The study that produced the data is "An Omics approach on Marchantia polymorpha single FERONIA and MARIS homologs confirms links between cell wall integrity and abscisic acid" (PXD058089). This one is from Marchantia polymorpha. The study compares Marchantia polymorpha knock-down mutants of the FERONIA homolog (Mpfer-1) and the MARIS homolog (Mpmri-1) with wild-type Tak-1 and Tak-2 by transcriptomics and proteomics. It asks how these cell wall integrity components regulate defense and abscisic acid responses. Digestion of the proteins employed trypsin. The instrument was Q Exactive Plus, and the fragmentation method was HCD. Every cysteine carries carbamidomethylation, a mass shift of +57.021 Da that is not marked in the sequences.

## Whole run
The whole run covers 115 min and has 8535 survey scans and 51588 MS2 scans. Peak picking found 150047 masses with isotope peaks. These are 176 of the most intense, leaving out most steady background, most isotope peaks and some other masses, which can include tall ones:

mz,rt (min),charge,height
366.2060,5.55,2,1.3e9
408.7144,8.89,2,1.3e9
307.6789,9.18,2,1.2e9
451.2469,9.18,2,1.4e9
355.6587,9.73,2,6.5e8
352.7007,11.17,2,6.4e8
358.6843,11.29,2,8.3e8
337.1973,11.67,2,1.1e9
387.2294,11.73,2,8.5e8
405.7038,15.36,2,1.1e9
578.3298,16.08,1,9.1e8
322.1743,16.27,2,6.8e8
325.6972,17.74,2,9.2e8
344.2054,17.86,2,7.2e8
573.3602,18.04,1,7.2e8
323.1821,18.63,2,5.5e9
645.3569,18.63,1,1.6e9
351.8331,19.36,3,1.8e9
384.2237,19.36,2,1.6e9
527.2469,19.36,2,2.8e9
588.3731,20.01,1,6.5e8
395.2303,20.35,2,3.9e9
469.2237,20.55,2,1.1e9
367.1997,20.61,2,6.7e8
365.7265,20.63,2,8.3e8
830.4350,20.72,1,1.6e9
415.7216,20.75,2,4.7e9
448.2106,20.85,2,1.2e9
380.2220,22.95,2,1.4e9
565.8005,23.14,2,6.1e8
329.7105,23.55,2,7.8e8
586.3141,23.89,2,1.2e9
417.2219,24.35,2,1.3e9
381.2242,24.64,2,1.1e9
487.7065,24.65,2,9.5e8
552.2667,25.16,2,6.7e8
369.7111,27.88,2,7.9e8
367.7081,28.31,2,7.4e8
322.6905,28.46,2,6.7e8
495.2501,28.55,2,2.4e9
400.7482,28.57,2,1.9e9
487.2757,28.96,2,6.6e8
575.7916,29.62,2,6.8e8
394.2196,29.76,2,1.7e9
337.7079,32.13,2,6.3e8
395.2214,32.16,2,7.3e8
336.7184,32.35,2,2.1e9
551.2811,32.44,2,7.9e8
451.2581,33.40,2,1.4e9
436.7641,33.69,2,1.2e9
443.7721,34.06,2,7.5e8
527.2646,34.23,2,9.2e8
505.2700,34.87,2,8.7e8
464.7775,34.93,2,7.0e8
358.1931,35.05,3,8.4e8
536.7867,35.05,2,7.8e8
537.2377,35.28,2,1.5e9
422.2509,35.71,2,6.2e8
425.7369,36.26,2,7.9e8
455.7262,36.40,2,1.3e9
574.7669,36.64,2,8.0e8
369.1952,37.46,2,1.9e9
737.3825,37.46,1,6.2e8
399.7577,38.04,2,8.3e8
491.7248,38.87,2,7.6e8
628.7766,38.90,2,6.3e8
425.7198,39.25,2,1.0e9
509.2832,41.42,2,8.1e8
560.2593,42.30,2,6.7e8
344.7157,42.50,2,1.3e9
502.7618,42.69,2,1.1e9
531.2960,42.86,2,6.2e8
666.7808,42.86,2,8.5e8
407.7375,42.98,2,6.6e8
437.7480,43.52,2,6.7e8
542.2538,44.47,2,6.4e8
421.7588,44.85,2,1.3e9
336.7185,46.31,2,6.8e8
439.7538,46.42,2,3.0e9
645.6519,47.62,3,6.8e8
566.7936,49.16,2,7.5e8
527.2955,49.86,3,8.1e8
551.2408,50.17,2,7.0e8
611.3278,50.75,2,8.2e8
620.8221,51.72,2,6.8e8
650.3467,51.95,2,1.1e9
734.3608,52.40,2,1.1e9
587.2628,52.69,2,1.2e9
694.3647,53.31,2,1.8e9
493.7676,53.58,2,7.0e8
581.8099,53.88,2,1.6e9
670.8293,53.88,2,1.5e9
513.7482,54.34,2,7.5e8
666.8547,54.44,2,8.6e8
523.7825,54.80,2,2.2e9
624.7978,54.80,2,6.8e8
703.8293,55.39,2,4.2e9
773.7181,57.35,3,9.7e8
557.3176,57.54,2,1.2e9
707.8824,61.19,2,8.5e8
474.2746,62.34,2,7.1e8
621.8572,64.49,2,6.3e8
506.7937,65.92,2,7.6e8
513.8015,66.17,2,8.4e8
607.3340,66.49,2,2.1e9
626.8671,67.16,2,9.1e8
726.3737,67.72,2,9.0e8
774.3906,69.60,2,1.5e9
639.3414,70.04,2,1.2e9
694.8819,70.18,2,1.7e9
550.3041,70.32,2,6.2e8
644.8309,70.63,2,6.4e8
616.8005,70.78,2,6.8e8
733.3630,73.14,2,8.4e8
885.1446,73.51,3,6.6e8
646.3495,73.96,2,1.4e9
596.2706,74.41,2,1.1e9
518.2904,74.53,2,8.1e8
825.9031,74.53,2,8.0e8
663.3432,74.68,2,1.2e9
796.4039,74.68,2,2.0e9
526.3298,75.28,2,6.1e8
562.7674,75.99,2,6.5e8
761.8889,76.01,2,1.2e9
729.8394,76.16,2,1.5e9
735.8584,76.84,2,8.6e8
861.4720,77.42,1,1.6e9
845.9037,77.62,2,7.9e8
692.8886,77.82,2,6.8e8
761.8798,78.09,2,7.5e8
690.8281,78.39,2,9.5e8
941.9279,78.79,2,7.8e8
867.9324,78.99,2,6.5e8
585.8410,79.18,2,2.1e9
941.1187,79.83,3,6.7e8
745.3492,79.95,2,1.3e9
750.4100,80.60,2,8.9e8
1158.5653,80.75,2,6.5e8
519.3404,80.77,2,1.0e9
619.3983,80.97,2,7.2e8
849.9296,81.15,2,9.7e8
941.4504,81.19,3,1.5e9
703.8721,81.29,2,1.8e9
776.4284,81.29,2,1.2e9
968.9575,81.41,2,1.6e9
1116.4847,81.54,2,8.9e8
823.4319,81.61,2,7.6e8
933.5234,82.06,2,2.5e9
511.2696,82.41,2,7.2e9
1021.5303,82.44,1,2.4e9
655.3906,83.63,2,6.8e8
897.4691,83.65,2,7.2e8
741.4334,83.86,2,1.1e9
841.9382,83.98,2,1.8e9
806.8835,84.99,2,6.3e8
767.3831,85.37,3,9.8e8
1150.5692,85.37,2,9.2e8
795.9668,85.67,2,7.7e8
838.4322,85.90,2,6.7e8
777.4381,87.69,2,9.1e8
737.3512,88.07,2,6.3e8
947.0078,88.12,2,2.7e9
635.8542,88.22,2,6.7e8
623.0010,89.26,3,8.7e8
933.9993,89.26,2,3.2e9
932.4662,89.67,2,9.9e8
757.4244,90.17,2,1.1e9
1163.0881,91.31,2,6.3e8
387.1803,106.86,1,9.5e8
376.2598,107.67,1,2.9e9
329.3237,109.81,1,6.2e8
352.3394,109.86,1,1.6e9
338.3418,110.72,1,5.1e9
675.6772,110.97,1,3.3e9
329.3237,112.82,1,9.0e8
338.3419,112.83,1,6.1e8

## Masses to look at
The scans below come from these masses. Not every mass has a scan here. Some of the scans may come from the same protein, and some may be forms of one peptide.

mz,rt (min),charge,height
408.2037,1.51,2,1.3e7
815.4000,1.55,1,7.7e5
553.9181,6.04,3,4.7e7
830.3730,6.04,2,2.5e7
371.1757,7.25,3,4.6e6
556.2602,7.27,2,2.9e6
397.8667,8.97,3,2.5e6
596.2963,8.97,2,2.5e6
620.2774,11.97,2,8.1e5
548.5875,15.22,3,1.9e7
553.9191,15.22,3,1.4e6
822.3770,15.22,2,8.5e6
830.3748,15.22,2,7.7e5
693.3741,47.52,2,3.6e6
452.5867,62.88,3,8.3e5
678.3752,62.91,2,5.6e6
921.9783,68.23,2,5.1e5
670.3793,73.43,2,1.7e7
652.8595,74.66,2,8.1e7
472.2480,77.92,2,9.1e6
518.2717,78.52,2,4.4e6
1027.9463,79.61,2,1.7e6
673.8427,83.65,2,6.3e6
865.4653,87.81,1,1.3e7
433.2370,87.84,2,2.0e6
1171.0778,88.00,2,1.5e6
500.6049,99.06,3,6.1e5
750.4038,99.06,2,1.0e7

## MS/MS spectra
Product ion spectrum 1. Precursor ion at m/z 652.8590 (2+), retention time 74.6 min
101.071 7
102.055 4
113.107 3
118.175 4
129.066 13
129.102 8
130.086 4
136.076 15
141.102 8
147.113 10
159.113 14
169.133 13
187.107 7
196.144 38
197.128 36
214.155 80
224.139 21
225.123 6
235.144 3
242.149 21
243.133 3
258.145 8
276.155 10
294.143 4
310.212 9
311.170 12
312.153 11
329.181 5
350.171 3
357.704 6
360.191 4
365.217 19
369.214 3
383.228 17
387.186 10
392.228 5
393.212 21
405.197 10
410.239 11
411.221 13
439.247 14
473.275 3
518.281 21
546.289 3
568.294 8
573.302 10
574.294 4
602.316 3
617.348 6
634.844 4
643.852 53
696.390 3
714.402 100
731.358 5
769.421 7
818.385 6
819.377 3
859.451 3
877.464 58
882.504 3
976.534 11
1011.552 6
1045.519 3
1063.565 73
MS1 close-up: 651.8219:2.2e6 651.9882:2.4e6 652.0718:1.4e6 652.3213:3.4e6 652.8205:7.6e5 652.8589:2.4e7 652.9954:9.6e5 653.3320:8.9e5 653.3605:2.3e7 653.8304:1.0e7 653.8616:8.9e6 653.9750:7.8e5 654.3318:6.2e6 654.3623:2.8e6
Matched peaks: 147.11 y1 +K; 276.16 y2 +E; 405.20 y3 +E; 518.28 y4 +L; 617.35 y5 +V; 714.40 y6 +P; 357.70 y6^2+; 877.46 y7 +Y; 976.53 y8 +V; 1063.57 y9 +S; 242.15 b2 +QI; 329.18 b3 +S; 129.10 y1-18; 130.09 y1-17; 258.15 y2-18; 387.19 y3-18; 696.39 y6-18; 859.45 y7-18; 224.14 b2-18; 225.12 b2-17; 311.17 b3-18; 312.15 b3-17; 410.24 b4-18; 411.22 b4-17; 573.30 b5-18; 769.42 b7-18; 882.50 b8-18; 1011.55 b9-18; 101.07 a1; 214.16 a2; 643.85 parent-18^2+; 159.11 int SV-28; 169.13 int PV-28; 187.11 int SV; 197.13 int PV; 243.13 int LE; 310.21 int PVL; 350.17 int SVY; 360.19 int VYP; 473.28 int YPVL; 568.29 int PVLEE; 102.06 Imm-E; 136.08 Imm-Y
Top hit: QISVYPVLEEK
Chance of being right: 0.99
From: Large ribosomal subunit protein bL27c (Mp_5g06170, A0AAF6BFH2)

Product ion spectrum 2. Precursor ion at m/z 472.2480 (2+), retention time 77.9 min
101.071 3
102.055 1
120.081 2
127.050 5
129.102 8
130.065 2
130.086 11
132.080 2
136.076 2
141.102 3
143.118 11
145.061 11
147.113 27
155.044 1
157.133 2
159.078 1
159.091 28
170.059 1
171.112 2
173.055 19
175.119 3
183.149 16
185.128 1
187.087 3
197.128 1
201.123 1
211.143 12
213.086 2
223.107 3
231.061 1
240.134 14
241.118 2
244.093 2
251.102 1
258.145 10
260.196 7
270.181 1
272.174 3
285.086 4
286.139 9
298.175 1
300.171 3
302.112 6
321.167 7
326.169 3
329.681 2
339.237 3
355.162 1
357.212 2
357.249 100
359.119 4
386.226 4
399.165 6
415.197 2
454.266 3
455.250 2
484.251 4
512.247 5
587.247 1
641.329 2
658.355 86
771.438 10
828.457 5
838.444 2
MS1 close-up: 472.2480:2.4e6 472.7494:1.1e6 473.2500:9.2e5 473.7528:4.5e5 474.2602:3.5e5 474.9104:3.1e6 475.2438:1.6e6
Matched peaks: 147.11 y1 +K; 260.20 y2 +I; 357.25 y3 +P; 658.36 y5 +WD; 329.68 y5^2+; 771.44 y6 +L; 386.23 y6^2+; 828.46 y7 +G; 173.06 b2 +DG; 286.14 b3 +L; 587.25 b5 +WD; 129.10 y1-18; 130.09 y1-17; 339.24 y3-18; 454.27 y4-18; 455.25 y4-17; 641.33 y5-17; 321.17 y5-17^2+; 155.04 b2-18; 145.06 a2; 258.15 a3; 143.12 int GL-28; 171.11 int GL; 183.15 int PI-28; 211.14 int PI; 213.09 int DP; 272.17 int LW-28; 300.17 int LW; 302.11 int WD; 326.17 int DPI; 399.17 int WDP; 415.20 int LWD; 512.25 int LWDP; 159.09 Imm-W
Top hit: DGLWDPIK
Chance of being right: 0.99
From: acetyl-CoA C-acetyltransferase (Mp_5g14630, A0AAF6BIE1)

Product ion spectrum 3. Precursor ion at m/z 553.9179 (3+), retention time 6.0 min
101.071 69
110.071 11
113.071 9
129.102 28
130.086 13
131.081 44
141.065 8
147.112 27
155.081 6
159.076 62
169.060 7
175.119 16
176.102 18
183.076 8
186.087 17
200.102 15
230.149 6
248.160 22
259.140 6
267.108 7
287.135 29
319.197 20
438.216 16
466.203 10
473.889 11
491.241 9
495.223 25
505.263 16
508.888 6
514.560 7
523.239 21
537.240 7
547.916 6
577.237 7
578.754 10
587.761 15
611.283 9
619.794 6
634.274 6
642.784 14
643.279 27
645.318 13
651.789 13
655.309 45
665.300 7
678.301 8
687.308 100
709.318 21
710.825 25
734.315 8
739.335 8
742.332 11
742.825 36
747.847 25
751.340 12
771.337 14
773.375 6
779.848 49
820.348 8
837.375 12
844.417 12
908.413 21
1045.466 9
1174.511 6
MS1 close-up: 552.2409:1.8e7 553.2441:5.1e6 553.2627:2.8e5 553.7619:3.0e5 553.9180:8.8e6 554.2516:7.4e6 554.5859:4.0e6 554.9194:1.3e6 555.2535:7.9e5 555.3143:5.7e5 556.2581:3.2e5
Matched peaks: 147.11 y1 +K; 248.16 y2 +T; 319.20 y3 +A; 505.26 y5 +GE; 709.32 y7 +GM[Oxidation]; 837.38 y8 +Q; 908.41 y9 +A; 1045.47 y10 +H; 523.24 y10^2+; 1174.51 y11 +E; 587.76 y11^2+; 651.79 y12^2+ +Q; 687.31 y13^2+ +A; 751.34 y14^2+ +Q; 779.85 y15^2+ +G; 159.08 b2 +TG; 287.14 b3 +Q; 129.10 y1-18; 130.09 y1-17; 230.15 y2-18; 645.32 y7-64; 773.38 y8-64; 820.35 y8-17; 844.42 y9-64; 491.24 y10-64^2+; 578.75 y11-18^2+; 619.79 y12-64^2+; 642.78 y12-18^2+; 643.28 y12-17^2+; 655.31 y13-64^2+; 678.30 y13-18^2+; 742.33 y14-18^2+; 742.83 y14-17^2+; 747.85 y15-64^2+; 771.34 y15-17^2+; 141.07 b2-18; 734.32 b7-18; 131.08 a2; 259.14 a3; 547.92 parent-18^3+; 186.09 int GQ; 200.10 int QA; 267.11 int EH; 466.20 int AQEH; 101.07 Imm-Q; 110.07 Imm-H
Top hit: TGQAQEHAQGM[Oxidation]GEATK
Chance of being right: 0.99
From: Uncharacterized protein (AXG93_4242s1130, A0A176VWW7)

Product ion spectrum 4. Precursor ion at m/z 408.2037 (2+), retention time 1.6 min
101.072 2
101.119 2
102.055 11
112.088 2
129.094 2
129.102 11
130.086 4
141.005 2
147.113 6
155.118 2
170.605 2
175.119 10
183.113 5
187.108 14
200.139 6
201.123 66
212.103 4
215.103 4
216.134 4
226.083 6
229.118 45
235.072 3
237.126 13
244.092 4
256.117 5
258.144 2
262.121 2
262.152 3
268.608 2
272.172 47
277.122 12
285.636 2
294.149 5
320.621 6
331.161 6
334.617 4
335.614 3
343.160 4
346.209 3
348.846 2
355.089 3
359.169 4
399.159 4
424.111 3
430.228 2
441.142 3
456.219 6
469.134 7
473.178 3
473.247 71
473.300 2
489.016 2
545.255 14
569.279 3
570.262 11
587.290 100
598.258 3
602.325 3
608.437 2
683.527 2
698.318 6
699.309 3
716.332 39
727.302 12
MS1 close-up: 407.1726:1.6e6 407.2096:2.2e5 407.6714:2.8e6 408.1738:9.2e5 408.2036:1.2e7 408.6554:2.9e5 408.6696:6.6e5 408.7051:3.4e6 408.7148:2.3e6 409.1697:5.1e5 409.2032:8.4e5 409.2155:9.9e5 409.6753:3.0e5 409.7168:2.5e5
Matched peaks: 175.12 y1 +R; 262.15 y2 +S; 473.25 y4 +PN; 237.13 y4^2+; 587.29 y5 +N; 294.15 y5^2+; 716.33 y6 +E; 229.12 b2 +VE; 343.16 b3 +N; 359.17 y3-17; 456.22 y4-17; 569.28 y5-18; 570.26 y5-17; 285.64 y5-17^2+; 698.32 y6-18; 699.31 y6-17; 201.12 a2; 212.10 int NP; 226.08 int EN-18; 244.09 int EN; 102.06 Imm-E; 112.09 Imm-R-17
Top hit: VENPNSR
Chance of being right: 0.99
From: Large ribosomal subunit protein bL27c (Mp_5g06170, A0AAF6BFH2)

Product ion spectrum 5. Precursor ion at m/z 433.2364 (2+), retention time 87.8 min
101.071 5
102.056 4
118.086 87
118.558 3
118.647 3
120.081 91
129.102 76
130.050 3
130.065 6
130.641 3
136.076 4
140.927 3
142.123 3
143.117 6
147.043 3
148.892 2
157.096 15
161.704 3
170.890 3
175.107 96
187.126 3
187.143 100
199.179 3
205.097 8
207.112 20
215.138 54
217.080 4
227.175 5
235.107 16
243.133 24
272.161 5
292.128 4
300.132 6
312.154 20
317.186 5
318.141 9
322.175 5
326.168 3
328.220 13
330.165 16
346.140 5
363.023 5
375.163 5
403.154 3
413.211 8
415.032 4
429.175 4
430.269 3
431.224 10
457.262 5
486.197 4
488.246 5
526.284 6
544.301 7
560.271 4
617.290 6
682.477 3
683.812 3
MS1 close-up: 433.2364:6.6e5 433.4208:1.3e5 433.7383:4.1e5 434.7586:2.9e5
Matched peaks: 118.09 y1 +V; 175.11 y2 +G; 322.18 y3 +F; 215.14 b2 +TI; 328.22 b3 +L; 457.26 b4 +E; 544.30 b5 +S; 157.10 y2-18; 526.28 b5-18; 187.14 a2; 199.18 int IL-28; 205.10 int FG; 207.11 int SF-28; 217.08 int ES; 227.18 int IL; 235.11 int SF; 243.13 int LE; 292.13 int SFG; 312.15 int LES-18; 330.17 int LES; 102.06 Imm-E; 120.08 Imm-F
Top hit: TILESFGV
Chance of being right: 0.99
From: PsbP C-terminal domain-containing protein (MARPO_0008s0145, A0A2R6XMQ8)

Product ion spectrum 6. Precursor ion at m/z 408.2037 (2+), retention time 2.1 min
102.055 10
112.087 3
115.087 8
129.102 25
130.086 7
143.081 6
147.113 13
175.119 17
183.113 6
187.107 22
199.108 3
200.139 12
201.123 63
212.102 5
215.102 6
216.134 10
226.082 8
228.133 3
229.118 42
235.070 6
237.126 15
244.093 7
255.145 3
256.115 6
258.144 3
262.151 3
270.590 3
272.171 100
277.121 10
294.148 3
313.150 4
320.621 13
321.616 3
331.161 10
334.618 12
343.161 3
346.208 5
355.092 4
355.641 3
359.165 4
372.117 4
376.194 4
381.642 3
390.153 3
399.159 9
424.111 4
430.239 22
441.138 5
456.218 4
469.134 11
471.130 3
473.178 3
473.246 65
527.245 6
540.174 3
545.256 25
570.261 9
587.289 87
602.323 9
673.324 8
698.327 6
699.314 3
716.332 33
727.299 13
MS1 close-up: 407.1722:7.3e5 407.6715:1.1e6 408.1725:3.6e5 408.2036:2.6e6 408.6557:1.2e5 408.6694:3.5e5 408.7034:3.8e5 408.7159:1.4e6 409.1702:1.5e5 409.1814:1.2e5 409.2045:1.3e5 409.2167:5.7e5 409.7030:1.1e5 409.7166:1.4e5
Same precursor as scan 4. Shared peaks include scan 4's b3, y1, y2, y4, y4^2+, y5, y5^2+ and y6.
Matched peaks: 175.12 y1 +R; 262.15 y2 +S; 376.19 y3 +N; 473.25 y4 +P; 237.13 y4^2+; 587.29 y5 +N; 294.15 y5^2+; 716.33 y6 +E; 229.12 b2 +VE; 343.16 b3 +N; 359.17 y3-17; 456.22 y4-17; 570.26 y5-17; 698.33 y6-18; 201.12 a2; 212.10 int NP; 226.08 int EN-18; 244.09 int EN; 102.06 Imm-E; 112.09 Imm-R-17
Top hit: VENPNSR
Chance of being right: 0.99
From: Large ribosomal subunit protein bL27c (Mp_5g06170, A0AAF6BFH2)

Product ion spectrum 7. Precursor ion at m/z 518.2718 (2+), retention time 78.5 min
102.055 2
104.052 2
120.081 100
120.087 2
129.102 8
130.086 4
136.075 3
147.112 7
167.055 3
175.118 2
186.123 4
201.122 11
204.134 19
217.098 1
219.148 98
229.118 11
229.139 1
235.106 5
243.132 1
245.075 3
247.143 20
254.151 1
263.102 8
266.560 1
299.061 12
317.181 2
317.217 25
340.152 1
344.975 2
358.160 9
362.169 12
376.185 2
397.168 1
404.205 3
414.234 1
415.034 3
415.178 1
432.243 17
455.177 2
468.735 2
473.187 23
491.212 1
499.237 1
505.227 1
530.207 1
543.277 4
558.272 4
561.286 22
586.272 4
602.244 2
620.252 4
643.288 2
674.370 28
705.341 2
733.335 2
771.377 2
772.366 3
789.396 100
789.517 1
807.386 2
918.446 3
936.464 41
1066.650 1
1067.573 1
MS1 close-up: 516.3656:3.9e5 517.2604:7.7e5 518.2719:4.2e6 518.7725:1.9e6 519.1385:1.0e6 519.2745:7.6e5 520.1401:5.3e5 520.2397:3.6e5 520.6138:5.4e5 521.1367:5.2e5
Matched peaks: 147.11 y1 +K; 204.13 y2 +G; 317.22 y3 +L; 432.24 y4 +D; 561.29 y5 +E; 674.37 y6 +I; 789.40 y7 +D; 936.46 y8 +F; 468.74 y8^2+; 247.14 b2 +VF; 362.17 b3 +D; 129.10 y1-18; 130.09 y1-17; 186.12 y2-18; 414.23 y4-18; 543.28 y5-18; 772.37 y7-17; 918.45 y8-18; 219.15 a2; 201.12 int DI-28; 229.12 int DI; 235.11 int FD-28; 243.13 int IE; 245.08 int ED; 263.10 int FD; 340.15 int DIE-18; 358.16 int DIE; 376.19 int FDI; 415.18 int EDLG; 473.19 int DIED; 505.23 int FDIE; 102.06 Imm-E; 120.08 Imm-F
Top hit: VFDIEDLGK
Chance of being right: 0.99
From: DNA-directed RNA polymerase RpoA/D/Rpb3-type domain-containing protein (AXG93_1433s1290, A0A176W8U0)

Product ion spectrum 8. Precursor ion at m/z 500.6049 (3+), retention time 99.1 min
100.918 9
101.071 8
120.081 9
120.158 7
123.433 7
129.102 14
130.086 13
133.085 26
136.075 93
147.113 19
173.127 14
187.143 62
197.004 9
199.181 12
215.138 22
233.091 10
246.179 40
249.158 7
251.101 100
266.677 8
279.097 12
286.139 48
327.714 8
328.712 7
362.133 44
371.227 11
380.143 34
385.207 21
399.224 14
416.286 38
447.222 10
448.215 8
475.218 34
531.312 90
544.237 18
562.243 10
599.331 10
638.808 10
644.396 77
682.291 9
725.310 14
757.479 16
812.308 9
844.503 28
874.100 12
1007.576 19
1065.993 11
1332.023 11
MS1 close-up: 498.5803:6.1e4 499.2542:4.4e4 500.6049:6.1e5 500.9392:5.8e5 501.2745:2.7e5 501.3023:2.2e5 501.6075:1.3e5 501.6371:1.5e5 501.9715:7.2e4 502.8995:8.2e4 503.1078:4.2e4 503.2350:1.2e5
Matched peaks: 147.11 y1 +K; 246.18 y2 +V; 416.29 y4 +GL; 531.31 y5 +D; 644.40 y6 +I; 757.48 y7 +L; 844.50 y8 +S; 1007.58 y9 +Y; 279.10 b2 +DY; 380.14 b3 +T; 129.10 y1-18; 130.09 y1-17; 362.13 b3-18; 475.22 b4-18; 725.31 b6-18; 251.10 a2; 187.14 int TI-28; 215.14 int TI; 286.14 int IDG; 385.21 int DGLV; 399.22 int LIDG; 136.08 Imm-Y
Top hit: DYTIYSLIDGLVK
Chance of being right: 0.99
From: Large ribosomal subunit protein bL27c (Mp_5g06170, A0AAF6BFH2)

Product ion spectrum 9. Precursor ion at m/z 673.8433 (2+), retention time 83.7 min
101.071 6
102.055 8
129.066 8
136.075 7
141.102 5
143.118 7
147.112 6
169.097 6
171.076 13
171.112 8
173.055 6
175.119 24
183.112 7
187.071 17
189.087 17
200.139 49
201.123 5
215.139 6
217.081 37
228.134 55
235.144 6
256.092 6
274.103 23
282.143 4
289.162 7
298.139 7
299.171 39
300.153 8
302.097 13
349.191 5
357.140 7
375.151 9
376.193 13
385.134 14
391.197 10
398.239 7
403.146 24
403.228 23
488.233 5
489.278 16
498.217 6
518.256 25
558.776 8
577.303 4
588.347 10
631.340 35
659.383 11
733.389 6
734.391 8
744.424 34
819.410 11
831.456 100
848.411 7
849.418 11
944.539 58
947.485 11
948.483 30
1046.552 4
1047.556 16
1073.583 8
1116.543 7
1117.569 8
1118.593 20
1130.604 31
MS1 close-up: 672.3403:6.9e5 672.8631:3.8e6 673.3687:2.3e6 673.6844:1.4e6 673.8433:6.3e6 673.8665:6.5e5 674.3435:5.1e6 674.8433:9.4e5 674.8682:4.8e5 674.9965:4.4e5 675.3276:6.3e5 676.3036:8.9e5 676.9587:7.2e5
Matched peaks: 175.12 y1 +R; 403.23 y3 +LD; 518.26 y4 +D; 631.34 y5 +L; 744.42 y6 +L; 831.46 y7 +S; 944.54 y8 +L; 1073.58 y9 +E; 1130.60 y10 +G; 217.08 b2 +TD; 274.10 b3 +G; 403.15 b4 +E; 256.09 b3-18; 385.13 b4-18; 498.22 b5-18; 189.09 a2; 375.15 a4; 173.06 int DG; 183.11 int LS-18; 187.07 int GE; 201.12 int LS; 282.14 int GEL-18; 300.15 int GEL; 302.10 int DGE; 102.06 Imm-E
Top hit: TDGELSLLDLDR
Chance of being right: 0.99
From: RIC1 C-terminal alpha solenoid region domain-containing protein (Mp_5g05920, A0AAF6BFE6)
Probable second peptide in the scan: NLAVVDGVVEAMK, 2+, precursor 672.86. Ions: 147.11 y1; 228.13 b2; 299.17 b3; 349.19 y3; 398.24 b4; 577.30 y5; 733.39 y7; 848.41 y8; 947.49 y9; 1046.55 y10

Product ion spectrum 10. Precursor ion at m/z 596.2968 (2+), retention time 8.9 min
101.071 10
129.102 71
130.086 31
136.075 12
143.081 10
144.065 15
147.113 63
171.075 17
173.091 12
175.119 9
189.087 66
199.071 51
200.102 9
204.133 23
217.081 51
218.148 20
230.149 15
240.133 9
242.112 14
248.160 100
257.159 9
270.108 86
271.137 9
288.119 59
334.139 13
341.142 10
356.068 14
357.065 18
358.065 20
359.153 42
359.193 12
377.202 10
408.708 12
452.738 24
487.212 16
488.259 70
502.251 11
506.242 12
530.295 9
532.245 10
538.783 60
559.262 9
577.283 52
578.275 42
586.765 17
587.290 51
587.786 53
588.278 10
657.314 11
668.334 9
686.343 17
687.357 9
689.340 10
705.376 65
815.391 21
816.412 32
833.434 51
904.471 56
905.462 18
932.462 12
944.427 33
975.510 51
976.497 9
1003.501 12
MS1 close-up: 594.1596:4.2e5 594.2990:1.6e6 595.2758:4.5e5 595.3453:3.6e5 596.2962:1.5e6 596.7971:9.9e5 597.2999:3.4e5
Matched peaks: 147.11 y1 +K; 248.16 y2 +T; 377.20 y3 +E; 506.24 y4 +E; 577.28 y5 +A; 705.38 y6 +K; 833.43 y7 +Q; 904.47 y8 +A; 452.74 y8^2+; 975.51 y9 +A; 488.26 y9^2+; 538.78 y10^2+ +T; 217.08 b2 +DT; 288.12 b3 +A; 359.15 b4 +A; 487.21 b5 +Q; 686.34 b7 +KA; 815.39 b8 +E; 944.43 b9 +E; 129.10 y1-18; 130.09 y1-17; 230.15 y2-18; 359.19 y3-18; 559.26 y5-18; 687.36 y6-18; 816.41 y7-17; 408.71 y7-17^2+; 199.07 b2-18; 270.11 b3-18; 341.14 b4-18; 668.33 b7-18; 189.09 a2; 587.29 parent-18^2+; 587.79 parent-17^2+; 143.08 int AA; 173.09 int TA; 200.10 int AQ; 257.16 int QK; 271.14 int AAQ; 101.07 Imm-Q
Top hit: DTAAQKAEETK
Chance of being right: 0.99
From: Uncharacterized protein (AXG93_4242s1130, A0A176VWW7)

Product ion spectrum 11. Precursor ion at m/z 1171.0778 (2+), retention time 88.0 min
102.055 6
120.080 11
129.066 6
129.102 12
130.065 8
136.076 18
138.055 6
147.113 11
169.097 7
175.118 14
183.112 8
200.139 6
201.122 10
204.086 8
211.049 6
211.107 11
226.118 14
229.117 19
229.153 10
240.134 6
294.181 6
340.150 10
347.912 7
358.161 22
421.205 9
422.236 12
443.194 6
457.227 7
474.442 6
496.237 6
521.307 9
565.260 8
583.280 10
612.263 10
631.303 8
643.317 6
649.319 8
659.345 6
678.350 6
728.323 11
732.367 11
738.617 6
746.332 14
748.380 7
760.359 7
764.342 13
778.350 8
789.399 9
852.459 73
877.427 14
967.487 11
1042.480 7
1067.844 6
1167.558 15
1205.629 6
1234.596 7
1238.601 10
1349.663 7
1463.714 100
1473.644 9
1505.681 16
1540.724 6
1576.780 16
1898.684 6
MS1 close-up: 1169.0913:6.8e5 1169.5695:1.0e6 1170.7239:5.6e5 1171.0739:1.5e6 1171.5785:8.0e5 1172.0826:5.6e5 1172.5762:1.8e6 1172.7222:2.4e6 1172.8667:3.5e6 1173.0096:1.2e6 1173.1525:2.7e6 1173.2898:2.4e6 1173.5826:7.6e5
Matched peaks: 147.11 y1 +K; 294.18 y2 +F; 422.24 y3 +Q; 521.31 y4 +V; 852.46 y7 +PSF; 967.49 y8 +D; 1167.56 y10 +AE; 1238.60 y11 +A; 1463.71 y13 +PQ; 732.37 y13^2+; 1576.78 y14 +L; 229.12 b2 +EV; 358.16 b3 +E; 457.23 b4 +V; 764.34 b7 +GSY; 877.43 b8 +L; 129.10 y1-18; 211.11 b2-18; 340.15 b3-18; 496.24 b5-18; 746.33 b7-18; 102.06 a1; 201.12 a2; 226.12 int PQ; 421.21 int GSYL; 612.26 int PQAAED; 120.08 Imm-F; 136.08 Imm-Y
Top hit: EVEVGSYLPQAAEDPSFVQFK selected as M+1
Chance of being right: 0.99
From: PsbP C-terminal domain-containing protein (MARPO_0008s0145, A0A2R6XMQ8)

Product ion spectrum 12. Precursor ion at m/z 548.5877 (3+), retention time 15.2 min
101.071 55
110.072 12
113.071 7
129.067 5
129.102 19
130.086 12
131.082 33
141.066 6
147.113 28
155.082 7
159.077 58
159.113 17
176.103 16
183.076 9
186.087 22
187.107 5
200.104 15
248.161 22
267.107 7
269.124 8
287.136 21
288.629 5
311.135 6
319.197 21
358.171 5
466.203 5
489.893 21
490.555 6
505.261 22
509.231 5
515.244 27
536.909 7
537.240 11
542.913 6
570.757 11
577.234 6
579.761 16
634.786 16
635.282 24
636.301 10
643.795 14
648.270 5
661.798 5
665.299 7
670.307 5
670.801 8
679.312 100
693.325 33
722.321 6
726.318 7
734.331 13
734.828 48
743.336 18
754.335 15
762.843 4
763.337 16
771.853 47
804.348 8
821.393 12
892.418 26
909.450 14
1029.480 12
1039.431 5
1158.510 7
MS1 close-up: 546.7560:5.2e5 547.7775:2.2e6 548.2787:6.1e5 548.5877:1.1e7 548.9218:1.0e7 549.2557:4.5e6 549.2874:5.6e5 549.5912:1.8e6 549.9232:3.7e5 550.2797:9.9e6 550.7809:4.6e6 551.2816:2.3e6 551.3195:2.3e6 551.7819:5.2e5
Relative to scan 3, the neutral mass is about 15.99 Da lighter. The peaks in common include that scan's b2, b3, y1, y2, y3 and y5. Shifted by that mass, divided by the ion's charge: that scan's y7 to 693.33, y8 to 821.39, y9 to 892.42, y10 to 1029.48, y10^2+ to 515.24.
Matched peaks: 147.11 y1 +K; 248.16 y2 +T; 319.20 y3 +A; 505.26 y5 +GE; 636.30 y6 +M; 693.33 y7 +G; 821.39 y8 +Q; 892.42 y9 +A; 1029.48 y10 +H; 515.24 y10^2+; 1158.51 y11 +E; 579.76 y11^2+; 643.80 y12^2+ +Q; 679.31 y13^2+ +A; 743.34 y14^2+ +Q; 771.85 y15^2+ +G; 159.08 b2 +TG; 287.14 b3 +Q; 358.17 b4 +A; 129.10 y1-18; 130.09 y1-17; 804.35 y8-17; 570.76 y11-18^2+; 634.79 y12-18^2+; 635.28 y12-17^2+; 670.31 y13-18^2+; 670.80 y13-17^2+; 734.83 y14-17^2+; 762.84 y15-18^2+; 763.34 y15-17^2+; 141.07 b2-18; 269.12 b3-18; 734.33 b7-18; 131.08 a2; 542.91 parent-17^3+; 186.09 int GQ; 200.10 int QA; 267.11 int EH; 466.20 int AQEH; 101.07 Imm-Q; 110.07 Imm-H
Top hit: TGQAQEHAQGMGEATK
Chance of being right: 0.99
From: Uncharacterized protein (AXG93_4242s1130, A0A176VWW7)

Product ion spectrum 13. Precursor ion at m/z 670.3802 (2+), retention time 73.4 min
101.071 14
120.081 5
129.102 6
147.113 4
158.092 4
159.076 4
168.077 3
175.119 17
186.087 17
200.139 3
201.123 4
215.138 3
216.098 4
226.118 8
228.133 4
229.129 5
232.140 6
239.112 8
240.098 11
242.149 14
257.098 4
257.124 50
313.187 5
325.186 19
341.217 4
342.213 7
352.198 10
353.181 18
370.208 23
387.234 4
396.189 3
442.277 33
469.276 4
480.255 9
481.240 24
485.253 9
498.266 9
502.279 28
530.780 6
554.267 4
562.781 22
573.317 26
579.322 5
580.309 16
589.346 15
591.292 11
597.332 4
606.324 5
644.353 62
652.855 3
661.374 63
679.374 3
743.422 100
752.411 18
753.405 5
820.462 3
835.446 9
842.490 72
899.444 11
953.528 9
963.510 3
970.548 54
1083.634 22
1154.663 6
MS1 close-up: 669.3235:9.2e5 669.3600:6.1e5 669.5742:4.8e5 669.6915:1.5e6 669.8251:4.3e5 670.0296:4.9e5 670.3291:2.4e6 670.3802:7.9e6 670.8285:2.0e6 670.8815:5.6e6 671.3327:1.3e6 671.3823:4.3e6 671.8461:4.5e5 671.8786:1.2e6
Matched peaks: 175.12 y1 +R; 502.28 y4 +PMV; 573.32 y5 +A; 644.35 y6 +A; 743.42 y7 +V; 842.49 y8 +V; 970.55 y9 +Q; 1083.63 y10 +L; 1154.66 y11 +A; 186.09 b2 +QG; 257.12 b3 +A; 370.21 b4 +L; 498.27 b5 +Q; 597.33 b6 +V; 485.25 y4-17; 953.53 y9-17; 168.08 b2-18; 239.11 b3-18; 240.10 b3-17; 352.20 b4-18; 353.18 b4-17; 480.26 b5-18; 481.24 b5-17; 579.32 b6-18; 580.31 b6-17; 679.37 b7-17; 820.46 b9-18; 101.07 a1; 158.09 a2; 229.13 a3; 342.21 a4; 661.37 parent-18^2+; 200.14 int QV-28; 228.13 int QV; 242.15 int LQ; 313.19 int ALQ; 341.22 int LQV
Top hit: QGALQVVAAPMVR
Chance of being right: 0.99
From: PsbP C-terminal domain-containing protein (MARPO_0008s0145, A0A2R6XMQ8)
Probable second peptide in the scan: TGGPQM[Oxidation]YFPLGR, 2+, precursor 670.33. Ions: 159.08 b2; 216.10 b3; 232.14 y2; 442.28 y4; 589.35 y5; 752.41 y6; 899.44 y7

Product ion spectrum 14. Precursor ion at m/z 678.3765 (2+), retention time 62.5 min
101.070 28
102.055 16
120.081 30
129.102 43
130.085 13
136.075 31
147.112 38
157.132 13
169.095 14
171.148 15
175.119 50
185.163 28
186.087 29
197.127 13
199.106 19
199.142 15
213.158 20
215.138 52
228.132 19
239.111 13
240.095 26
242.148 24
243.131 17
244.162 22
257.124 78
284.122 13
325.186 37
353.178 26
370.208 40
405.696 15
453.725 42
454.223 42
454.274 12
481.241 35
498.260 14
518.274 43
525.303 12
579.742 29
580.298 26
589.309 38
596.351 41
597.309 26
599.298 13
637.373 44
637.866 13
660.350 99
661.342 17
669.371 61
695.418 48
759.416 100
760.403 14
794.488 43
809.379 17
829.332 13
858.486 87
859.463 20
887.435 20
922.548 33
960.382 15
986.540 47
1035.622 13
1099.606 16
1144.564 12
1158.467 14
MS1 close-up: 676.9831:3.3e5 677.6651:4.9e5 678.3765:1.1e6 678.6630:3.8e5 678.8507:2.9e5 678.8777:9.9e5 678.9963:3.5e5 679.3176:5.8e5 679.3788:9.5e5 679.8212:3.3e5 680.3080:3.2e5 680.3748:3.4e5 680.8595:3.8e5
Against scan 13, this peptide measures about 15.99 Da heavier. Recurring here: that scan's b2, b3, b4, b5 and y1. Shifted by that mass: scan 13's y4 to 518.27, y5 to 589.31, y6 to 660.35, y7 to 759.42, y8 to 858.49.
Matched peaks: 175.12 y1 +R; 518.27 y4 +PM[Oxidation]V; 589.31 y5 +A; 660.35 y6 +A; 759.42 y7 +V; 858.49 y8 +V; 986.54 y9 +Q; 186.09 b2 +QG; 257.12 b3 +A; 370.21 b4 +L; 498.26 b5 +Q; 454.27 y4-64; 596.35 y6-64; 695.42 y7-64; 794.49 y8-64; 922.55 y9-64; 1035.62 y10-64; 239.11 b3-18; 240.10 b3-17; 353.18 b4-17; 481.24 b5-17; 101.07 a1; 669.37 parent-18^2+; 169.10 int AP; 171.15 int VV-28; 199.14 int VV; 228.13 int QV; 242.15 int LQ
Top hit: QGALQVVAAPM[Oxidation]VR
Chance of being right: 0.99
From: PsbP C-terminal domain-containing protein (MARPO_0008s0145, A0A2R6XMQ8)

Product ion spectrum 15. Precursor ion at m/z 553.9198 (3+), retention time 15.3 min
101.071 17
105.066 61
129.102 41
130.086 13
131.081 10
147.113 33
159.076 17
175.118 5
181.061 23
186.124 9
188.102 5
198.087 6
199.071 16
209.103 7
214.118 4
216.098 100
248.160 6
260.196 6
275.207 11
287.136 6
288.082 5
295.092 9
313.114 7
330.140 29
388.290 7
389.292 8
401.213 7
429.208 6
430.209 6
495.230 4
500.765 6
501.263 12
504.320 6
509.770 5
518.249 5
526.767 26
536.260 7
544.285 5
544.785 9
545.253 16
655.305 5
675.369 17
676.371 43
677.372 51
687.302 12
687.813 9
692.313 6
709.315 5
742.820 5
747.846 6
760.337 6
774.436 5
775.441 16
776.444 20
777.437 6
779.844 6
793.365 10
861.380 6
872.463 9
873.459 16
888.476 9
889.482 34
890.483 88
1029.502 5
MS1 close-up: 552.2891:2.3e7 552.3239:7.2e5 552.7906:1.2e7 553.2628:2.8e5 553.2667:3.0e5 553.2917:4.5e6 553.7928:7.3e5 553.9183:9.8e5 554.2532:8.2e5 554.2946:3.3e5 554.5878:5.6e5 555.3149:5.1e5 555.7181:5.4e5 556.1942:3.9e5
The same precursor as scan 3, but 9 min later. Recurring here: scan 3's b2, b3, y1, y2, y7, y13^2+ and y15^2+.
Matched peaks: 147.11 y1 +K; 248.16 y2 +T; 709.32 y7; 687.30 y13^2+; 779.84 y15^2+ +GQ; 159.08 b2 +TG; 287.14 b3 +Q; 129.10 y1-18; 130.09 y1-17; 655.31 y13-64^2+; 742.82 y14-17^2+; 747.85 y15-64^2+; 131.08 a2; 101.07 Imm-Q
Top hit: TGQAQEHAQGM[Oxidation]GEATK
Chance of being right: 0.90
From: Uncharacterized protein (AXG93_4242s1130, A0A176VWW7)

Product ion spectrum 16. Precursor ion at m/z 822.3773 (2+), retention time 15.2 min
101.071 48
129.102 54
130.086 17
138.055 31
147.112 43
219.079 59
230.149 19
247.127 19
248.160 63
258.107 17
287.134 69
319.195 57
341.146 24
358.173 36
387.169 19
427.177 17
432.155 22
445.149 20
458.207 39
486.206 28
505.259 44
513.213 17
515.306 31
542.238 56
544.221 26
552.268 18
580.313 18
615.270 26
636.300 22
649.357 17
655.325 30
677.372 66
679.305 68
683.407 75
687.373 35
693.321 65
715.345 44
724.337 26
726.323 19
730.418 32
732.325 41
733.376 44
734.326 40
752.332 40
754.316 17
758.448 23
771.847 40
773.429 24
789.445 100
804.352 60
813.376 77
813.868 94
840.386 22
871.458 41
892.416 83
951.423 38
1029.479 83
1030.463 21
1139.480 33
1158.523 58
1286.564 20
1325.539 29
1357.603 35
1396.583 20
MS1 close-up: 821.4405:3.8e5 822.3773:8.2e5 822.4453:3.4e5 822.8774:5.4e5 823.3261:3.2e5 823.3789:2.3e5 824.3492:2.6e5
The same neutral mass as scan 12, at another charge and at about the same time. Shared peaks include that scan's y5, y6, y7, y9, y10, y11, y13^2+ and y15^2+.
Matched peaks: 147.11 y1 +K; 248.16 y2 +T; 319.20 y3 +A; 505.26 y5 +GE; 636.30 y6 +M; 693.32 y7 +G; 892.42 y9 +AQ; 1029.48 y10 +H; 1158.52 y11 +E; 1286.56 y12 +Q; 1357.60 y13 +A; 679.31 y13^2+; 771.85 y15^2+ +GQ; 287.13 b3 +TGQ; 358.17 b4 +A; 615.27 b6 +QE; 752.33 b7 +H; 951.42 b9 +AQ; 1139.48 b11 +GM; 1325.54 b13 +GE; 1396.58 b14 +A; 129.10 y1-18; 130.09 y1-17; 230.15 y2-18; 804.35 y8-17; 341.15 b4-17; 734.33 b7-18; 724.34 a7; 813.38 parent-18^2+; 813.87 parent-17^2+; 258.11 int QE; 101.07 Imm-Q
Top hit: TGQAQEHAQGMGEATK
Chance of being right: 0.99
From: Uncharacterized protein (AXG93_4242s1130, A0A176VWW7)

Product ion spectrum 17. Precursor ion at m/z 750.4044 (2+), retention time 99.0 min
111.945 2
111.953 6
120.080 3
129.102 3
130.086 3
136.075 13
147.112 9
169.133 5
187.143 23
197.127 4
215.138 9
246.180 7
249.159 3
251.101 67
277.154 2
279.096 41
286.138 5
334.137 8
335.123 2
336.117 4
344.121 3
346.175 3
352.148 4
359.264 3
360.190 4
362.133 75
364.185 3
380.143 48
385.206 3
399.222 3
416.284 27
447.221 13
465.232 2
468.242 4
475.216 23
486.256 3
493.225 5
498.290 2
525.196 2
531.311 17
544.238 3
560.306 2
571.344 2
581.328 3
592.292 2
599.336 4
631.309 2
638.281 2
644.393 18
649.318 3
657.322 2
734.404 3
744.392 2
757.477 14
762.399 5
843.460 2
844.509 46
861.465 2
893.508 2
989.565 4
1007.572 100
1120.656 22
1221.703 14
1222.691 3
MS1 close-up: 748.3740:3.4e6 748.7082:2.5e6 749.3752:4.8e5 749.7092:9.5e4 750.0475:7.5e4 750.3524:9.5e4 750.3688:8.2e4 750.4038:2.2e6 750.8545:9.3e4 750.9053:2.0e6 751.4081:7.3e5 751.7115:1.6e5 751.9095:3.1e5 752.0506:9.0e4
The same neutral mass as scan 8, at another charge and at about the same time. The peaks in common include scan 8's y1, y2, y4, y5, y6, y7, y8 and y9.
Matched peaks: 147.11 y1 +K; 246.18 y2 +V; 359.26 y3 +L; 416.28 y4 +G; 531.31 y5 +D; 644.39 y6 +I; 757.48 y7 +L; 844.51 y8 +S; 1007.57 y9 +Y; 1120.66 y10 +I; 1221.70 y11 +T; 279.10 b2 +DY; 380.14 b3 +T; 493.23 b4 +I; 129.10 y1-18; 130.09 y1-17; 989.57 y9-18; 362.13 b3-18; 475.22 b4-18; 638.28 b5-18; 251.10 a2; 352.15 a3; 465.23 a4; 187.14 int TI-28; 197.13 int TI-18; 215.14 int TI; 249.16 int IY-28; 277.15 int IY; 286.14 int IDG; 346.18 int IYS-18; 364.19 int IYS; 385.21 int DGLV; 399.22 int LIDG; 136.08 Imm-Y
Top hit: DYTIYSLIDGLVK
Chance of being right: 0.99
From: Large ribosomal subunit protein bL27c (Mp_5g06170, A0AAF6BFH2)

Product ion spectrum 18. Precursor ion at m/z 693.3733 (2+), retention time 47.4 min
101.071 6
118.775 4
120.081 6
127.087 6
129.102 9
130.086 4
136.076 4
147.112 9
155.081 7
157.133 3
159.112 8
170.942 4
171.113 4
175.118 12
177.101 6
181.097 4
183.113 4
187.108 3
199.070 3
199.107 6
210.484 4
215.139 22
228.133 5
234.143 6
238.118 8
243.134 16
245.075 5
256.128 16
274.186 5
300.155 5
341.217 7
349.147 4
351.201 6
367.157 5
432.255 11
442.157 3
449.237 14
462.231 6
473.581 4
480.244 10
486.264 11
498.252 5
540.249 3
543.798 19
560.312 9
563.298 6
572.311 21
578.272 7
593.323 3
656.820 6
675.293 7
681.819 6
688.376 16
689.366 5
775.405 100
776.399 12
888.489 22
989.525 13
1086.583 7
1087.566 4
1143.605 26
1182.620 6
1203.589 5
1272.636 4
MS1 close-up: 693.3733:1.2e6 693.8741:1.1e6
Matched peaks: 175.12 y1 +R; 274.19 y2 +V; 432.26 y4 +SA; 560.31 y5 +Q; 688.38 y6 +Q; 775.41 y7 +S; 888.49 y8 +I; 989.53 y9 +T; 1086.58 y10 +P; 543.80 y10^2+; 1143.61 y11 +G; 572.31 y11^2+; 1272.64 y12 +E; 243.13 b2 +LE; 300.16 b3 +G; 498.25 b5 +PT; 486.26 y9-18^2+; 563.30 y11-18^2+; 480.24 b5-18; 593.32 b6-18; 215.14 a2; 127.09 int GP-28; 155.08 int GP; 171.11 int AV; 181.10 int PT-18; 199.11 int PT; 238.12 int GPT-18; 256.13 int GPT; 101.07 Imm-Q
Top hit: LEGPTISQQSAVR
Chance of being right: 0.99
From: RIC1 C-terminal alpha solenoid region domain-containing protein (Mp_5g05920, A0AAF6BFE6)

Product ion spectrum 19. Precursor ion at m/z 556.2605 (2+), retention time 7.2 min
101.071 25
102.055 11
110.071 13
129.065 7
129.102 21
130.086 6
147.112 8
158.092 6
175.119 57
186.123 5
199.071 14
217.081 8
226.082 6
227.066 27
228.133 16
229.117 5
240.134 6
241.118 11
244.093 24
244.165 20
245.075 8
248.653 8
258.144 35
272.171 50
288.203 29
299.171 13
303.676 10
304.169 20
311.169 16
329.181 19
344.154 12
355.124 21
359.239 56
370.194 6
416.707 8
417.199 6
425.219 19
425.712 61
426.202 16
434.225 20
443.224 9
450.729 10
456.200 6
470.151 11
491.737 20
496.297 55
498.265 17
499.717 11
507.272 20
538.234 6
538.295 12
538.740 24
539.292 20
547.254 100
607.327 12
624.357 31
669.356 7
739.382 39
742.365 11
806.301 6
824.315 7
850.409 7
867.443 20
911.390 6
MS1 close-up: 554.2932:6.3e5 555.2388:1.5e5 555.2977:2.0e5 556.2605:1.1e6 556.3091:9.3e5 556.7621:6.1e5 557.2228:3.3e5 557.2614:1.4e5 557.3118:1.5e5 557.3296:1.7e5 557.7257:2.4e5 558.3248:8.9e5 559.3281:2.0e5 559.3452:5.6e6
Matched peaks: 175.12 y1 +R; 288.20 y2 +I; 359.24 y3 +A; 496.30 y4 +H; 248.65 y4^2+; 624.36 y5 +Q; 739.38 y6 +D; 370.19 y6^2+; 867.44 y7 +Q; 434.23 y7^2+; 491.74 y8^2+ +D; 245.08 b2 +ED; 824.32 b7; 158.09 y1-17; 607.33 y5-17; 304.17 y5-17^2+; 850.41 y7-17; 425.22 y7-18^2+; 425.71 y7-17^2+; 227.07 b2-18; 355.12 b3-18; 470.15 b4-18; 806.30 b7-18; 102.06 a1; 217.08 a2; 547.25 parent-18^2+; 244.09 int DQ; 101.07 Imm-Q; 110.07 Imm-H
Top hit: EDQDQHAIR
Chance of being right: 0.99
From: acetyl-CoA C-acetyltransferase (Mp_5g14630, A0AAF6BIE1)

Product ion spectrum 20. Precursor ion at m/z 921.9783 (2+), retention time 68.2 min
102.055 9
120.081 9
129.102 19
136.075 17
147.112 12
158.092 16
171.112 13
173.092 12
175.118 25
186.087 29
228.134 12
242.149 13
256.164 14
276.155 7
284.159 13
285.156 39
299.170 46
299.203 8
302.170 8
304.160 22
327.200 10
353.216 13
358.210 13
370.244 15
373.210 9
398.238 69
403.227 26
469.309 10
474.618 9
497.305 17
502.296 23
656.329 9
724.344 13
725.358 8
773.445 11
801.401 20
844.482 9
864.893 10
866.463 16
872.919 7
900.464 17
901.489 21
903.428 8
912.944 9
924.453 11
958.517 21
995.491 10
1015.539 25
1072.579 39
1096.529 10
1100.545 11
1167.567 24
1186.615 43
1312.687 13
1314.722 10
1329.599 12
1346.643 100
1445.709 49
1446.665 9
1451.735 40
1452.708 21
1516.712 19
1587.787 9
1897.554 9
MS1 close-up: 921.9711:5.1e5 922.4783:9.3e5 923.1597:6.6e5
Matched peaks: 175.12 y1 +R; 304.16 y2 +E; 403.23 y3 +V; 502.30 y4 +V; 773.45 y7 +SAI; 844.48 y8 +A; 958.52 y10 +GG; 1015.54 y11 +G; 1072.58 y12 +G; 1186.62 y13 +N; 1346.64 y14 +C; 1445.71 y15 +V; 1587.79 y17 +AA; 256.16 b3 +VGV; 327.20 b4 +A; 398.24 b5 +A; 497.31 b6 +V; 158.09 y1-17; 1329.60 y14-17; 129.10 a2; 370.24 a5; 469.31 a6; 171.11 int VA; 186.09 int GGA; 228.13 int GVA; 242.15 int VAA; 299.17 int GVAA; 102.06 Imm-E
Top hit: VGVAAVCNGGGGASAIVVER
Chance of being right: 0.99
From: acetyl-CoA C-acetyltransferase (Mp_5g14630, A0AAF6BIE1)

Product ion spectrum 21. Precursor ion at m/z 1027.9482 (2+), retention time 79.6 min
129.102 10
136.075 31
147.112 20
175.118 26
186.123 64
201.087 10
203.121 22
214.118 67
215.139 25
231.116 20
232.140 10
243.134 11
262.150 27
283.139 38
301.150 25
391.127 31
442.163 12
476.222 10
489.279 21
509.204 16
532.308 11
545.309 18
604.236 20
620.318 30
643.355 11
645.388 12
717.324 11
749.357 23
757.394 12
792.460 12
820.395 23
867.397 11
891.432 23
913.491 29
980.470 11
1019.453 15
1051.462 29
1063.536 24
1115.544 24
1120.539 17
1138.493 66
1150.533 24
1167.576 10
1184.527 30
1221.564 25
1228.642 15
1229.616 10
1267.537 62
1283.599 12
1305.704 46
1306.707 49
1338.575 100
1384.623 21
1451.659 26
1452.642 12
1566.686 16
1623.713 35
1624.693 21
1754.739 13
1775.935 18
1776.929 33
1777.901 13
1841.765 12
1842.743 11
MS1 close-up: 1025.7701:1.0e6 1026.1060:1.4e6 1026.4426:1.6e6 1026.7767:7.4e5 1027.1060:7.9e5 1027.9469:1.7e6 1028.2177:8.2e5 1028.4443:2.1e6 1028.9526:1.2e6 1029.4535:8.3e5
Matched peaks: 175.12 y1 +R; 262.15 y2 +S; 489.28 y4 +NI; 620.32 y5 +M; 749.36 y6 +E; 820.40 y7 +A; 891.43 y8 +A; 1051.46 y9 +C; 1138.49 y10 +S; 1267.54 y11 +E; 1338.58 y12 +A; 1451.66 y13 +I; 1566.69 y14 +D; 1623.71 y15 +G; 1754.74 y16 +M; 1841.77 y17 +S; 214.12 b2 +NV; 301.15 b3 +S; 604.24 b6 +MGD; 717.32 b7 +I; 283.14 b3-18; 186.12 a2; 201.09 int AE; 391.13 int SMGD
Top hit: NVSMGDIAESCAAEMNISR
Chance of being right: 0.99
From: acetyl-CoA C-acetyltransferase (Mp_5g14630, A0AAF6BIE1)

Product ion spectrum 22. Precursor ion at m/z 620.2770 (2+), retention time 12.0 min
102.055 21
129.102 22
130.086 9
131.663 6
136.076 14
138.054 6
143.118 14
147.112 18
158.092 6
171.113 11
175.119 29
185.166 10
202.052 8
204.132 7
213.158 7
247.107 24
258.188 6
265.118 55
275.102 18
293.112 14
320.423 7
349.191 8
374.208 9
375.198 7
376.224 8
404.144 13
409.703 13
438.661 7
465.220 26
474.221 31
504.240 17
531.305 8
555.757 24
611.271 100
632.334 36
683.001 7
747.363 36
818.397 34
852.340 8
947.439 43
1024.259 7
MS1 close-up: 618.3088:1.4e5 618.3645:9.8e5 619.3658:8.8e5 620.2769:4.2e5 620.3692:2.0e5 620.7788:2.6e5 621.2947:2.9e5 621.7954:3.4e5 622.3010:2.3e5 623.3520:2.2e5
Matched peaks: 175.12 y1 +R; 375.20 y3 +AE; 504.24 y4 +E; 632.33 y5 +K; 747.36 y6 +D; 818.40 y7 +A; 409.70 y7^2+; 947.44 y8 +E; 474.22 y8^2+; 555.76 y9^2+ +Y; 293.11 b2 +EY; 158.09 y1-17; 465.22 y8-18^2+; 275.10 b2-18; 404.14 b3-18; 102.06 a1; 265.12 a2; 611.27 parent-18^2+; 136.08 Imm-Y
Top hit: EYEADKEAER
Chance of being right: 0.99
From: RIC1 C-terminal alpha solenoid region domain-containing protein (Mp_5g05920, A0AAF6BFE6)

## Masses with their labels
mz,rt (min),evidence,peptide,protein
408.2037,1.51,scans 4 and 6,VENPNSR,Large ribosomal subunit protein bL27c (A0AAF6BFH2)
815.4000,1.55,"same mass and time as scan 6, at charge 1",VENPNSR,Large ribosomal subunit protein bL27c (A0AAF6BFH2)
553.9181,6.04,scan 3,TGQAQEHAQGM[Oxidation]GEATK,Uncharacterized protein (A0A176VWW7)
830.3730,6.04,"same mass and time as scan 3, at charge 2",TGQAQEHAQGM[Oxidation]GEATK,Uncharacterized protein (A0A176VWW7)
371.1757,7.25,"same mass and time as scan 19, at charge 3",EDQDQHAIR,acetyl-CoA C-acetyltransferase (A0AAF6BIE1)
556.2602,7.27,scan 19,EDQDQHAIR,acetyl-CoA C-acetyltransferase (A0AAF6BIE1)
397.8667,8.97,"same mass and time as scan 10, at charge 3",DTAAQKAEETK,Uncharacterized protein (A0A176VWW7)
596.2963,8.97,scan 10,DTAAQKAEETK,Uncharacterized protein (A0A176VWW7)
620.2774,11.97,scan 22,EYEADKEAER,RIC1 C-terminal alpha solenoid region domain-containing protein (A0AAF6BFE6)
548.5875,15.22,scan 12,TGQAQEHAQGMGEATK,Uncharacterized protein (A0A176VWW7)
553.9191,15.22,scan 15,TGQAQEHAQGM[Oxidation]GEATK,Uncharacterized protein (A0A176VWW7)
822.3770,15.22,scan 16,TGQAQEHAQGMGEATK,Uncharacterized protein (A0A176VWW7)
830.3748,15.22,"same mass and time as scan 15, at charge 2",TGQAQEHAQGM[Oxidation]GEATK,Uncharacterized protein (A0A176VWW7)
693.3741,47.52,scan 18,LEGPTISQQSAVR,RIC1 C-terminal alpha solenoid region domain-containing protein (A0AAF6BFE6)
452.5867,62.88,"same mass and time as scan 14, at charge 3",QGALQVVAAPM[Oxidation]VR,PsbP C-terminal domain-containing protein (A0A2R6XMQ8)
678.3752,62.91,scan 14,QGALQVVAAPM[Oxidation]VR,PsbP C-terminal domain-containing protein (A0A2R6XMQ8)
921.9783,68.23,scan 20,VGVAAVCNGGGGASAIVVER,acetyl-CoA C-acetyltransferase (A0AAF6BIE1)
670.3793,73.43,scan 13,QGALQVVAAPMVR,PsbP C-terminal domain-containing protein (A0A2R6XMQ8)
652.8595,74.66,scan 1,QISVYPVLEEK,Large ribosomal subunit protein bL27c (A0AAF6BFH2)
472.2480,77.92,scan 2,DGLWDPIK,acetyl-CoA C-acetyltransferase (A0AAF6BIE1)
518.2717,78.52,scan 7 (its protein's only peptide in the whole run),VFDIEDLGK,DNA-directed RNA polymerase RpoA/D/Rpb3-type domain-containing protein (A0A176W8U0) (rests on one peptide)
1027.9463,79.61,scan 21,NVSMGDIAESCAAEMNISR,acetyl-CoA C-acetyltransferase (A0AAF6BIE1)
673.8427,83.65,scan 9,TDGELSLLDLDR,RIC1 C-terminal alpha solenoid region domain-containing protein (A0AAF6BFE6)
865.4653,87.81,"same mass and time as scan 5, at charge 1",TILESFGV,PsbP C-terminal domain-containing protein (A0A2R6XMQ8)
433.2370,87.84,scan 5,TILESFGV,PsbP C-terminal domain-containing protein (A0A2R6XMQ8)
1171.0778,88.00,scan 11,EVEVGSYLPQAAEDPSFVQFK selected as M+1,PsbP C-terminal domain-containing protein (A0A2R6XMQ8)
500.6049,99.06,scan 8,DYTIYSLIDGLVK,Large ribosomal subunit protein bL27c (A0AAF6BFH2)
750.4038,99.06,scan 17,DYTIYSLIDGLVK,Large ribosomal subunit protein bL27c (A0AAF6BFH2)

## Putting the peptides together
- Scans 1, 4, 6, 8 and 17: 3 peptides of Large ribosomal subunit protein bL27c (Mp_5g06170, A0AAF6BFH2). These scans cover residues 111-123 and 133-150 of its 206 residues.
- Scans 2, 19, 20 and 21: 4 peptides of acetyl-CoA C-acetyltransferase (Mp_5g14630, A0AAF6BIE1). These scans cover residues 176-211 and 402-421 of its 441 residues.
- Scans 3, 10, 12, 15 and 16: 2 peptides of Uncharacterized protein (AXG93_4242s1130, A0A176VWW7). These scans cover residues 13-23 and 30-45 of its 111 residues.
- Scans 5, 11, 13 and 14: 3 peptides of PsbP C-terminal domain-containing protein (MARPO_0008s0145, A0A2R6XMQ8). These scans cover residues 87-107, 164-176 and 273-280 of its 280 residues.
- Scans 9, 18 and 22: 3 peptides of RIC1 C-terminal alpha solenoid region domain-containing protein (Mp_5g05920, A0AAF6BFE6). These scans cover residues 653-664, 905-917 and 944-953 of its 1127 residues.